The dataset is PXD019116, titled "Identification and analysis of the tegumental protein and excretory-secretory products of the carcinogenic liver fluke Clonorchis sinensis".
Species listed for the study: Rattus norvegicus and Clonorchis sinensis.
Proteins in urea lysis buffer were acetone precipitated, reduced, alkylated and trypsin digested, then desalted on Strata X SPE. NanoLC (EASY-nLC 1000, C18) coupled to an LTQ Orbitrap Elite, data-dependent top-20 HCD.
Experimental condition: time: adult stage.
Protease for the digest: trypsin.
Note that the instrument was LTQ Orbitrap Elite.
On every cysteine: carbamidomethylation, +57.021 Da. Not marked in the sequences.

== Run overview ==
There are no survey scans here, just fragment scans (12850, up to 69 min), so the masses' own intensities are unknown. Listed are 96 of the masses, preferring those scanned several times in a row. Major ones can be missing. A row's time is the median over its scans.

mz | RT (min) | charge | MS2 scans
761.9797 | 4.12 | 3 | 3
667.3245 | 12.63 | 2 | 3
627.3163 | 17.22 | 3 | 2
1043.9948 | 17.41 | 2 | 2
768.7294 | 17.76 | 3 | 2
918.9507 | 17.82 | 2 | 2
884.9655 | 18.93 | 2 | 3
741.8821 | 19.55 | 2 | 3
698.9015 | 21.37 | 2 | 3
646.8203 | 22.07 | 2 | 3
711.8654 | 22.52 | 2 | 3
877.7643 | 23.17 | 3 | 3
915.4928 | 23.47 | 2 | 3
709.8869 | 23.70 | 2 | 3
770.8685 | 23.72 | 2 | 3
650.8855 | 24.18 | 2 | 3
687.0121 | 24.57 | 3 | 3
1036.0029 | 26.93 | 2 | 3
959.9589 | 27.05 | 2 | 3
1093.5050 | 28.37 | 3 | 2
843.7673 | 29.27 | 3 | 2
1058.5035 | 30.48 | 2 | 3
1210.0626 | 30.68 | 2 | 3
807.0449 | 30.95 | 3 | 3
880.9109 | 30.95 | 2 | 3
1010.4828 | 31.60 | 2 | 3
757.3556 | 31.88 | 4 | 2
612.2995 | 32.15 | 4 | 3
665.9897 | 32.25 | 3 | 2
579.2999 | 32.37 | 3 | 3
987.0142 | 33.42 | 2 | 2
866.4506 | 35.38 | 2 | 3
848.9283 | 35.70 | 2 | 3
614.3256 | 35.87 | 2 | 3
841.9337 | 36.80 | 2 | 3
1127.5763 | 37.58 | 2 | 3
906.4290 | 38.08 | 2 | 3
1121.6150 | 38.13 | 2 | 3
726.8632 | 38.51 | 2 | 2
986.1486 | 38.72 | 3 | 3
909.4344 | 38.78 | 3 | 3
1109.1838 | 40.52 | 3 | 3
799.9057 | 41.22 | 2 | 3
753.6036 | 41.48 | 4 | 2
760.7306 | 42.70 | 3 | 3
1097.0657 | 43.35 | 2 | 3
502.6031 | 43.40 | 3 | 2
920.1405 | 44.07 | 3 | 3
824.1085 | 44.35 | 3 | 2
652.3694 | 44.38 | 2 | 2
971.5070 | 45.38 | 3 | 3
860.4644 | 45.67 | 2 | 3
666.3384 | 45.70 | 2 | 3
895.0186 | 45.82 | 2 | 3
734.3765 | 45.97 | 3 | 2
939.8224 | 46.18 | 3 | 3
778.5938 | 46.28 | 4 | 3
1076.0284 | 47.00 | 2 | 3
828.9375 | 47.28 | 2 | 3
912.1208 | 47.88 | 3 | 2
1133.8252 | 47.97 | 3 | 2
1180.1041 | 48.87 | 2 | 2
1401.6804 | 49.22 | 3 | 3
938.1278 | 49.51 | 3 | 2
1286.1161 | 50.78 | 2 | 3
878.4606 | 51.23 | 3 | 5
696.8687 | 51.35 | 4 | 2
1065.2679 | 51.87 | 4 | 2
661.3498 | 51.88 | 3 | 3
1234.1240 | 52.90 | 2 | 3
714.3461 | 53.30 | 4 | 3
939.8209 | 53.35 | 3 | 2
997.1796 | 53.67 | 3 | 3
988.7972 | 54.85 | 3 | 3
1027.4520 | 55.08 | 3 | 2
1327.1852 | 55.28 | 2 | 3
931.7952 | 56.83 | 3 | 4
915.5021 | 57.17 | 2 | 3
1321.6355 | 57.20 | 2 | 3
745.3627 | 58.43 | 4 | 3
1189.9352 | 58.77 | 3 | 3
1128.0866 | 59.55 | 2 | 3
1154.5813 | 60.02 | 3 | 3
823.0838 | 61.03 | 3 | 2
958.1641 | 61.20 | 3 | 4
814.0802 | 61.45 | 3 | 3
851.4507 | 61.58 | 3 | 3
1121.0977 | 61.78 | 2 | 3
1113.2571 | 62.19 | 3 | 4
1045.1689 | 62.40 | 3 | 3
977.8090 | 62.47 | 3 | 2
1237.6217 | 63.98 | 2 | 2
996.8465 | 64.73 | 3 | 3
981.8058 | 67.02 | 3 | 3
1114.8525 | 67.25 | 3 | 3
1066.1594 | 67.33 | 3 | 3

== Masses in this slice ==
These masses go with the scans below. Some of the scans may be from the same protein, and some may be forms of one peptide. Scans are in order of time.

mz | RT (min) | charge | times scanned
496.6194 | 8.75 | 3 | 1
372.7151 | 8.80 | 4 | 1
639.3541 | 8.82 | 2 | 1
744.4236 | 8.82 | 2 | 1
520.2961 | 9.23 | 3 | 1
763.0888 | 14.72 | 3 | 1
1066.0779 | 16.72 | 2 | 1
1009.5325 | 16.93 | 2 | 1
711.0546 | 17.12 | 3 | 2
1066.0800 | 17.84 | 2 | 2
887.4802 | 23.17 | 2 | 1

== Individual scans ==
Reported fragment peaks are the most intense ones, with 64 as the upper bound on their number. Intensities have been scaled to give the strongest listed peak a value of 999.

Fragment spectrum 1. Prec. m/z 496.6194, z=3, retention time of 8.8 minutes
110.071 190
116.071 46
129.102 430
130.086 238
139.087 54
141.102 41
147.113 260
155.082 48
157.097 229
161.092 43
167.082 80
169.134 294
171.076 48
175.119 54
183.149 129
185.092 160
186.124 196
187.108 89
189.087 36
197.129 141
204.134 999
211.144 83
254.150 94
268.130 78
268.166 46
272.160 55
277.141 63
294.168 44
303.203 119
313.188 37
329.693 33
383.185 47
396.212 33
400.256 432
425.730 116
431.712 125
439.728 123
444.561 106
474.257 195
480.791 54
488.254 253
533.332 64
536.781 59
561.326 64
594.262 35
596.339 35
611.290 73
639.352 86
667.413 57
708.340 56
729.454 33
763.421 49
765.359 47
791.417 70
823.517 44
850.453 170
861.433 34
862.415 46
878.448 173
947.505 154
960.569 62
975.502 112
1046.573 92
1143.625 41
Best candidate: LPSTEHRPGIPVGK (very high, 99%)
From: NADH-cytochrome b5 reductase (CSKR_112077, A0A8T1MRI7)
Assigned peaks: 110.071 imm H | 129.102 y1-H2O+ | 130.086 y1-NH3+ | 147.113 y1+ | 155.082 int. PG | 157.097 int. VG | 161.092 int. ST-CO | 167.082 int. PS-H2O | 169.134 int. PV-CO | 171.076 int. ST-H2O | 183.149 a2+ | 185.092 int. PS | 186.124 y2-H2O+ | 187.108 y2-NH3+ | 189.087 int. ST | 197.129 int. PV | 204.134 y2+ | 211.144 b2+ | 254.150 int. PVG | 268.166 int. PGI | 294.168 int. HR | 303.203 y3+ | 400.256 y4+ | 480.791 y9++ | 488.254 b9++ | 639.352 y12++ | 667.413 y7+ | 708.340 int. PSTEHR | 823.517 y8+ | 947.505 a9+ | 960.569 y9+ | 975.502 b9+

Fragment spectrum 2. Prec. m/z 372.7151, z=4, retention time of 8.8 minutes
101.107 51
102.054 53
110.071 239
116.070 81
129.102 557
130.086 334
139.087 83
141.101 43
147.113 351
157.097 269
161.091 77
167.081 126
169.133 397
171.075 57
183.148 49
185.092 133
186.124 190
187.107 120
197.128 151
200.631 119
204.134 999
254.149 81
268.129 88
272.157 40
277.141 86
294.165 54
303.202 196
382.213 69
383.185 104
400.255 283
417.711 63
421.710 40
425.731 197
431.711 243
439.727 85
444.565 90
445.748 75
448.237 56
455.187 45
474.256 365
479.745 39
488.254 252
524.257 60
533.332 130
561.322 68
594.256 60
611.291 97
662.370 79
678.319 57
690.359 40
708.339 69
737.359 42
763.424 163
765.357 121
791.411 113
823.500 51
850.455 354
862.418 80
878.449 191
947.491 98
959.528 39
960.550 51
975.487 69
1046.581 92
The same neutral mass as scan 1, at another charge and at about the same time. Shared peaks include scan 1's b9++, y1+, y2+, y3+ and y4+.
Best candidate: LPSTEHRPGIPVGK (high, 90%)
From: NADH-cytochrome b5 reductase (CSKR_112077, A0A8T1MRI7)
Assigned peaks: 101.107 imm K | 102.054 imm E | 110.071 imm H | 129.102 y1-H2O+ | 130.086 y1-NH3+ | 147.113 y1+ | 183.148 a2+ | 186.124 y2-H2O+ | 187.107 y2-NH3+ | 200.631 y4++ | 204.134 y2+ | 254.149 int. PVG | 303.202 y3+ | 400.255 y4+ | 448.237 int. HRPG | 455.187 int. STEH | 479.745 b9-NH3++ | 488.254 b9++ | 524.257 int. TEHR | 708.339 int. PSTEHR

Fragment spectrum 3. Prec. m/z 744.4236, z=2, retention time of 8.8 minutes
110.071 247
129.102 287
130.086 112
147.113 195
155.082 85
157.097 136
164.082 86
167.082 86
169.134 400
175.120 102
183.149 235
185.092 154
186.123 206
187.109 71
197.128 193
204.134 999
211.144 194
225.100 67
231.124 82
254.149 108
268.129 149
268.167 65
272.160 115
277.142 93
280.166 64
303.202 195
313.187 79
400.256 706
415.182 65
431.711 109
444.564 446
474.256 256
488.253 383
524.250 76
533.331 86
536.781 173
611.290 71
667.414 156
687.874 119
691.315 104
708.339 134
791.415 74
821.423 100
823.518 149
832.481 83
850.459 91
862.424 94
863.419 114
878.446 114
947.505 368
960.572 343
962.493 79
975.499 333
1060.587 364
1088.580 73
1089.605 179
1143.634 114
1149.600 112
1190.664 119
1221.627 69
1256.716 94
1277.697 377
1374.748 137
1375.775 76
Same neutral mass as scan 2, at another charge and at about the same time. Shared peaks include that scan's b9++, y1+, y2+, y3+ and y4+.
Best candidate: LPSTEHRPGIPVGK (very high, 99%)
From: NADH-cytochrome b5 reductase (CSKR_112077, A0A8T1MRI7)
Assigned peaks: 110.071 imm H | 129.102 y1-H2O+ | 130.086 y1-NH3+ | 147.113 y1+ | 155.082 int. PG | 157.097 int. VG | 167.082 int. PS-H2O | 169.134 int. PV-CO | 183.149 a2+ | 185.092 int. PS | 186.123 y2-H2O+ | 187.109 y2-NH3+ | 197.128 int. PV | 204.134 y2+ | 211.144 b2+ | 254.149 int. PVG | 268.167 int. PGI | 280.166 b3-H2O+ | 303.202 y3+ | 400.256 y4+ | 415.182 int. PSTE | 488.253 b9++ | 667.414 y7+ | 687.874 y13++ | 708.339 int. PSTEHR | 821.423 b7+ | 823.518 y8+ | 947.505 a9+ | 960.572 y9+ | 975.499 b9+ | 1060.587 a10+ | 1088.580 b10+ | 1190.664 y11+ | 1277.697 y12+ | 1374.748 y13+

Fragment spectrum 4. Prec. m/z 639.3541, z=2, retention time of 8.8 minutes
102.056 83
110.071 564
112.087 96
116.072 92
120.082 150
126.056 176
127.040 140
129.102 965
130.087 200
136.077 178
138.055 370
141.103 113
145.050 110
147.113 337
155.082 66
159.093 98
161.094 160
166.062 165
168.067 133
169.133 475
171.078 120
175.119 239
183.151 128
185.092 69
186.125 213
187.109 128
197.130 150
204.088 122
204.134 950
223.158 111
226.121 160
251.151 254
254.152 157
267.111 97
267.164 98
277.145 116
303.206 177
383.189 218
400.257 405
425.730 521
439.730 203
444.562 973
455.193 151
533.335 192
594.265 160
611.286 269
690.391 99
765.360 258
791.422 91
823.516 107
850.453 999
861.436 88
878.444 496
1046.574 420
Compared with scan 2, the neutral mass is about 210.14 Da lighter. The peaks in common include that scan's y1+, y2+, y3+ and y4+. Moved by the same mass, divided by the ion's charge: scan 2's b9++ to 383.189 (b7++ here).
Best candidate: STEHRPGIPVGK (very high, 99%)
From: NADH-cytochrome b5 reductase (CSKR_112077, A0A8T1MRI7)
Assigned peaks: 102.056 imm E | 110.071 imm H | 112.087 imm R-NH3 | 129.102 y1-H2O+ | 130.087 y1-NH3+ | 147.113 y1+ | 161.094 a2+ | 171.078 b2-H2O+ | 186.125 y2-H2O+ | 187.109 y2-NH3+ | 204.134 y2+ | 254.152 int. PVG | 303.206 y3+ | 383.189 b7++ | 400.257 y4+ | 439.730 b8++ | 455.193 b4+ | 594.265 b5-NH3+ | 611.286 b5+ | 765.360 b7+ | 823.516 y8+ | 850.453 a8+ | 861.436 b8-NH3+ | 878.444 b8+

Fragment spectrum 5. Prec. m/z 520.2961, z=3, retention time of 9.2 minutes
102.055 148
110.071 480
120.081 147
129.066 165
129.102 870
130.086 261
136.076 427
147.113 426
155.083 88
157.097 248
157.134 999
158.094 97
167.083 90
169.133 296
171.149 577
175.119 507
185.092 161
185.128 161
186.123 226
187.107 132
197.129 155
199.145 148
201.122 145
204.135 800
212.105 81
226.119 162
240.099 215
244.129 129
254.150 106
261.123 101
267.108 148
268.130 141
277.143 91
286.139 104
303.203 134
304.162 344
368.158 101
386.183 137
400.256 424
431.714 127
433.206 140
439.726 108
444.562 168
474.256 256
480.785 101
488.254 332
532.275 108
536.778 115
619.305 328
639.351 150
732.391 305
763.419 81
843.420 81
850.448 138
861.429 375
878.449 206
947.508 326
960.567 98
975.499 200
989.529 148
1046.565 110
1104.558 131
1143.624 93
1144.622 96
Against scan 1, this peptide measures about 71.03 Da heavier. Shared peaks include scan 1's y1+, y2+, y3+, y4+, y9+ and y12++.
Best candidate: ALPSTEHRPGIPVGK (very high, 99%)
From: NADH-cytochrome b5 reductase (CSKR_112077, A0A8T1MRI7)
Assigned peaks: 102.055 imm E | 110.071 imm H | 129.102 y1-H2O+ | 130.086 y1-NH3+ | 147.113 y1+ | 157.134 a2+ | 185.128 b2+ | 186.123 y2-H2O+ | 187.107 y2-NH3+ | 204.135 y2+ | 254.150 int. PVG | 268.130 int. PST-H2O | 286.139 int. PST | 303.203 y3+ | 368.158 int. TEH | 400.256 y4+ | 639.351 y12++ | 960.567 y9+

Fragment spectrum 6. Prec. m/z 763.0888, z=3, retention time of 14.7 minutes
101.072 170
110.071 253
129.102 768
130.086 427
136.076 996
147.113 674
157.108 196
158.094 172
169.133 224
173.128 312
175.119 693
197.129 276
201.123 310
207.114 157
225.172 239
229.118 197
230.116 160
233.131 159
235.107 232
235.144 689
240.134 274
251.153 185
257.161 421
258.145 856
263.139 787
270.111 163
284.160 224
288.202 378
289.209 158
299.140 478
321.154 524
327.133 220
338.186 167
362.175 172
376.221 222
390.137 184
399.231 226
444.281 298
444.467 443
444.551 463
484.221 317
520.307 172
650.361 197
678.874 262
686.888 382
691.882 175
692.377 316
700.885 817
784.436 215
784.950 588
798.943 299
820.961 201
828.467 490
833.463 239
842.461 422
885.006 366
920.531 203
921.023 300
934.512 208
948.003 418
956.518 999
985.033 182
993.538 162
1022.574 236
Best candidate: RIEGQTVVRPYTPVSLDTQK (high, 90%)
From: NADH-cytochrome b5 reductase (CSKR_112077, A0A8T1MRI7)
Assigned peaks: 101.072 imm Q | 129.102 y1-H2O+ | 130.086 y1-NH3+ | 136.076 imm Y | 147.113 y1+ | 257.161 y2-H2O+ | 258.145 y2-NH3+ | 284.160 int. PVS | 376.221 y3+ | 399.231 b3+ | 520.307 b9++ | 650.361 b11++ | 691.882 b12-H2O++ | 692.377 b12-NH3++ | 700.885 b12++ | 784.436 b7+ | 798.943 b14++ | 833.463 b15-H2O++ | 842.461 b15++ | 948.003 b17-NH3++ | 956.518 b17++ | 1022.574 b9-NH3+

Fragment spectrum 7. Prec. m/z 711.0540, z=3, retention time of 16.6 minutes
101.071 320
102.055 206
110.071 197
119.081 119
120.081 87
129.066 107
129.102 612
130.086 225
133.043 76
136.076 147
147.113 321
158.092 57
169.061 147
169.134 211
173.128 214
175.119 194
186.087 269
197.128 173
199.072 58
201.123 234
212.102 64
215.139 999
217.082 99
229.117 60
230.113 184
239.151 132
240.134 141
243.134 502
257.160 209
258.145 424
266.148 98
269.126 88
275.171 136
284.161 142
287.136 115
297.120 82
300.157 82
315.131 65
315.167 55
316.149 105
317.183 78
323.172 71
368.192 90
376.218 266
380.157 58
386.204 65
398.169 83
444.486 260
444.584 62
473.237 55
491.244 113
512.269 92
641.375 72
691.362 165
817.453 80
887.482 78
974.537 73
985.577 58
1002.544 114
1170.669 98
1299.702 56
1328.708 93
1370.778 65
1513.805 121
Against scan 6, the neutral mass is about 156.10 Da lighter. Recurring here: that scan's y1+ and y3+. Moved by the same mass: scan 6's b3+ to 243.134 (b2+ here).
Best candidate: IEGQTVVRPYTPVSLDTQK (high, 90%)
From: NADH-cytochrome b5 reductase (CSKR_112077, A0A8T1MRI7)
Assigned peaks: 101.071 imm Q | 102.055 imm E | 129.102 y1-H2O+ | 130.086 y1-NH3+ | 136.076 imm Y | 147.113 y1+ | 215.139 a2+ | 243.134 b2+ | 257.160 y2-H2O+ | 258.145 y2-NH3+ | 266.148 int. PVS-H2O | 269.126 int. GQT-H2O | 275.171 y2+ | 284.161 int. PVS | 287.136 int. GQT | 297.120 int. EGQ-H2O | 300.157 b3+ | 315.131 int. EGQ | 316.149 int. SLD | 376.218 y3+ | 386.204 int. GQTV | 473.237 y4-H2O+ | 491.244 y4+ | 512.269 int. PVSLD | 691.362 y6+ | 887.482 y8+

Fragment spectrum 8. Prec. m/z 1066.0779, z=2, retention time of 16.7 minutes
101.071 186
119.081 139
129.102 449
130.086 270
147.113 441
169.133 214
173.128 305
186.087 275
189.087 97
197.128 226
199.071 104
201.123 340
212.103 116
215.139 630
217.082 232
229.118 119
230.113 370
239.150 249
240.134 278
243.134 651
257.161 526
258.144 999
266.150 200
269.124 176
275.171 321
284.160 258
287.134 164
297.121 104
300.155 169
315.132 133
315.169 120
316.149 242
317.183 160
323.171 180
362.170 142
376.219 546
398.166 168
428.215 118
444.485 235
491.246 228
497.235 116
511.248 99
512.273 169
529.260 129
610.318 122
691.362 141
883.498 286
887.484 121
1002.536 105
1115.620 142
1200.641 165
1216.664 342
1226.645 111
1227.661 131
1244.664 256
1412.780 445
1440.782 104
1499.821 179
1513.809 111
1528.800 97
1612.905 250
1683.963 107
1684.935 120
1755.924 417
Same neutral mass as scan 7, in a different charge state and at about the same time. Recurring here: that scan's b2+, b3+, y1+, y2+, y3+, y4+, y6+ and y8+.
Best candidate: IEGQTVVRPYTPVSLDTQK (very high, 99%)
From: NADH-cytochrome b5 reductase (CSKR_112077, A0A8T1MRI7)
Assigned peaks: 101.071 imm Q | 129.102 y1-H2O+ | 130.086 y1-NH3+ | 147.113 y1+ | 169.133 int. PV-CO | 173.128 int. TV-CO | 186.087 int. GQ | 189.087 int. DT-CO | 197.128 int. PV | 199.071 int. DT-H2O | 201.123 int. TV | 212.103 int. QT-H2O | 215.139 a2+ | 217.082 int. DT | 229.118 int. LD | 230.113 int. QT | 243.134 b2+ | 257.161 y2-H2O+ | 258.144 y2-NH3+ | 266.150 int. PVS-H2O | 269.124 int. GQT-H2O | 275.171 y2+ | 284.160 int. PVS | 287.134 int. GQT | 297.121 int. EGQ-H2O | 300.155 b3+ | 315.132 int. EGQ | 316.149 int. SLD | 362.170 int. PYT | 376.219 y3+ | 428.215 b4+ | 491.246 y4+ | 511.248 b5-H2O+ | 512.273 int. PVSLD | 529.260 b5+ | 610.318 b6-H2O+ | 691.362 y6+ | 883.498 b8+ | 887.484 y8+ | 1216.664 a11+ | 1226.645 b11-H2O+ | 1244.664 b11+ | 1412.780 a13+ | 1440.782 b13+ | 1755.924 b16+

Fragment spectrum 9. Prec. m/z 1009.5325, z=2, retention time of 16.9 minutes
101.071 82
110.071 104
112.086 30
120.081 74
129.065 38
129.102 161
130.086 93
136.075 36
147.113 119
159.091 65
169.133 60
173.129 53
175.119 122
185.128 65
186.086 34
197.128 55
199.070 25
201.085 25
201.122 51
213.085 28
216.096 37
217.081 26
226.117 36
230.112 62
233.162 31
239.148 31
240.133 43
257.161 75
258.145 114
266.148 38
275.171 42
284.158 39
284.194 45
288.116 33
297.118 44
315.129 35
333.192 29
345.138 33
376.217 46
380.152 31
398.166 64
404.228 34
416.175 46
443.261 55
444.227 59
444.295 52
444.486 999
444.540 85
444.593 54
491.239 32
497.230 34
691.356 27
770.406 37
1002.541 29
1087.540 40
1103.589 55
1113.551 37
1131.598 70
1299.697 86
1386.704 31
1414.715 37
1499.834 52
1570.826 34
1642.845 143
Relative to scan 7, this peptide measures about 113.09 Da lighter. Shared peaks include that scan's y1+, y2+, y3+, y4+ and y6+.
Best candidate: EGQTVVRPYTPVSLDTQK (very high, 99%)
From: NADH-cytochrome b5 reductase (CSKR_112077, A0A8T1MRI7)
Assigned peaks: 101.071 imm Q | 112.086 imm R-NH3 | 129.102 y1-H2O+ | 130.086 y1-NH3+ | 136.075 imm Y | 147.113 y1+ | 257.161 y2-H2O+ | 258.145 y2-NH3+ | 266.148 int. PVS-H2O | 275.171 y2+ | 284.158 int. PVS | 297.118 b3-H2O+ | 315.129 b3+ | 345.138 int. DTQ | 376.217 y3+ | 398.166 b4-H2O+ | 416.175 b4+ | 491.239 y4+ | 497.230 b5-H2O+ | 691.356 y6+ | 770.406 b7+ | 1113.551 b10-H2O+ | 1131.598 b10+ | 1414.715 b13+ | 1642.845 b15+

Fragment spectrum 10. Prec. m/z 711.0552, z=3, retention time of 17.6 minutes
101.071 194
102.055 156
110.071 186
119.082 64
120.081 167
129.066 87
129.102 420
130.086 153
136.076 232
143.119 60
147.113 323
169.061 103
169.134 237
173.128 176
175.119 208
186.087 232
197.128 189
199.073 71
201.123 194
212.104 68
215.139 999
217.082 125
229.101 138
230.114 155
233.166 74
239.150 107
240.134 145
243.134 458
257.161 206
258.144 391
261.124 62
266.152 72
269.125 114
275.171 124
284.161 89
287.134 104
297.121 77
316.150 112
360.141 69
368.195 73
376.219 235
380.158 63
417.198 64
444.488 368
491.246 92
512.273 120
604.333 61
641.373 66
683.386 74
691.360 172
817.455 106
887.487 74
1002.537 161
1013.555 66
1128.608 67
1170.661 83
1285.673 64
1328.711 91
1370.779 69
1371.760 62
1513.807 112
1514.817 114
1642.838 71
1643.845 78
The same neutral mass as scan 8, in a different charge state. Recurring here: that scan's b2+, y1+, y2+, y3+, y4+, y6+ and y8+.
Best candidate: IEGQTVVRPYTPVSLDTQK (high, 90%)
From: NADH-cytochrome b5 reductase (CSKR_112077, A0A8T1MRI7)
Assigned peaks: 101.071 imm Q | 102.055 imm E | 129.102 y1-H2O+ | 130.086 y1-NH3+ | 136.076 imm Y | 147.113 y1+ | 215.139 a2+ | 243.134 b2+ | 257.161 y2-H2O+ | 258.144 y2-NH3+ | 266.152 int. PVS-H2O | 269.125 int. GQT-H2O | 275.171 y2+ | 284.161 int. PVS | 287.134 int. GQT | 316.150 int. SLD | 376.219 y3+ | 417.198 int. SLDT | 491.246 y4+ | 512.273 int. PVSLD | 604.333 y5+ | 691.360 y6+ | 887.487 y8+

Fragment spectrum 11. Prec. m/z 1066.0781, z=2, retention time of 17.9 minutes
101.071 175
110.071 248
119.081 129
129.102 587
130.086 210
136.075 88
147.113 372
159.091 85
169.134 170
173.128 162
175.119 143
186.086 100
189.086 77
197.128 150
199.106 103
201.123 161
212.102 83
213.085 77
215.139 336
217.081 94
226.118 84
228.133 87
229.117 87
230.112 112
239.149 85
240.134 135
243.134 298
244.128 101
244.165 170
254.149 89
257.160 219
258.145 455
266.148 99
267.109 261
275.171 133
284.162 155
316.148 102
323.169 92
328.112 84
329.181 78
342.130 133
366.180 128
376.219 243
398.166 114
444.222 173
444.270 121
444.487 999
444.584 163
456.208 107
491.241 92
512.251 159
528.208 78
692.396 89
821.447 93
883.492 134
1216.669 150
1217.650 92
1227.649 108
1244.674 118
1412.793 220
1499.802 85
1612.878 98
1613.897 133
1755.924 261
Same precursor as scan 8. Recurring here: scan 8's b2+, b8+, b16+, y1+, y2+, y3+ and y4+.
Best candidate: IEGQTVVRPYTPVSLDTQK (high, 90%)
From: NADH-cytochrome b5 reductase (CSKR_112077, A0A8T1MRI7)
Assigned peaks: 101.071 imm Q | 129.102 y1-H2O+ | 130.086 y1-NH3+ | 136.075 imm Y | 147.113 y1+ | 215.139 a2+ | 243.134 b2+ | 257.160 y2-H2O+ | 258.145 y2-NH3+ | 266.148 int. PVS-H2O | 275.171 y2+ | 284.162 int. PVS | 316.148 int. SLD | 329.181 int. QTV | 376.219 y3+ | 491.241 y4+ | 883.492 b8+ | 1755.924 b16+

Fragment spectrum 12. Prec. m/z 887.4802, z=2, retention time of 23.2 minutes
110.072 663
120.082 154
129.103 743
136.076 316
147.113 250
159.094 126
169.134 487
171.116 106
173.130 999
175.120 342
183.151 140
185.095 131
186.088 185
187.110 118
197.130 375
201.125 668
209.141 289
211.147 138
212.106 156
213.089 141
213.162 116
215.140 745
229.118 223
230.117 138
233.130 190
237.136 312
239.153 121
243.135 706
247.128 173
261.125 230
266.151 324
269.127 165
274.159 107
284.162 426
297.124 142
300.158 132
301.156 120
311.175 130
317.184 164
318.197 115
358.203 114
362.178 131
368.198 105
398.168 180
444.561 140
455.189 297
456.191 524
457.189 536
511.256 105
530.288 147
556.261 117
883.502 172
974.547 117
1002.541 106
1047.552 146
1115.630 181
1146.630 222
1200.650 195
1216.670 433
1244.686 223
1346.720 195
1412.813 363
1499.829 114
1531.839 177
Against scan 7, the neutral mass is about 357.19 Da lighter. Recurring here: that scan's b2+ and b3+. Moved by the same mass: that scan's y8+ to 530.288 (y5+ here).
Best candidate: IEGQTVVRPYTPVSLD (very high, 99%)
From: NADH-cytochrome b5 reductase (CSKR_112077, A0A8T1MRI7)
Assigned peaks: 136.076 imm Y | 215.140 a2+ | 229.118 y2-H2O+ | 243.135 b2+ | 247.128 y2+ | 266.151 int. PVS-H2O | 284.162 int. PVS | 300.158 b3+ | 511.256 b5-H2O+ | 530.288 y5+ | 883.502 b8+ | 1047.552 y9+ | 1146.630 y10+ | 1216.670 a11+ | 1244.686 b11+ | 1346.720 y12+ | 1531.839 y14+

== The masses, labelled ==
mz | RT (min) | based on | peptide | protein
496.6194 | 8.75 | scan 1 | LPSTEHRPGIPVGK | NADH-cytochrome b5 reductase (A0A8T1MRI7)
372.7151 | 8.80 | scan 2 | LPSTEHRPGIPVGK | NADH-cytochrome b5 reductase (A0A8T1MRI7)
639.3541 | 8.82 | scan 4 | STEHRPGIPVGK | NADH-cytochrome b5 reductase (A0A8T1MRI7)
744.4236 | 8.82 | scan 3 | LPSTEHRPGIPVGK | NADH-cytochrome b5 reductase (A0A8T1MRI7)
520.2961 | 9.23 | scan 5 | ALPSTEHRPGIPVGK | NADH-cytochrome b5 reductase (A0A8T1MRI7)
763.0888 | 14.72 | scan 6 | RIEGQTVVRPYTPVSLDTQK | NADH-cytochrome b5 reductase (A0A8T1MRI7)
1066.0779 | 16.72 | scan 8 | IEGQTVVRPYTPVSLDTQK | NADH-cytochrome b5 reductase (A0A8T1MRI7)
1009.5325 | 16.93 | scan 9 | EGQTVVRPYTPVSLDTQK | NADH-cytochrome b5 reductase (A0A8T1MRI7)
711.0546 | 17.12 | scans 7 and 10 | IEGQTVVRPYTPVSLDTQK | NADH-cytochrome b5 reductase (A0A8T1MRI7)
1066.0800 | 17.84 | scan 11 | IEGQTVVRPYTPVSLDTQK | NADH-cytochrome b5 reductase (A0A8T1MRI7)
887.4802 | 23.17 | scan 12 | IEGQTVVRPYTPVSLD | NADH-cytochrome b5 reductase (A0A8T1MRI7)

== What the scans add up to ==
- Scans 1, 2, 3, 4, 5, 6, 7, 8, 9, 10, 11 and 12: 7 peptides of NADH-cytochrome b5 reductase (CSKR_112077, A0A8T1MRI7). These scans cover residues 65-79 and 86-105 of its 303 residues.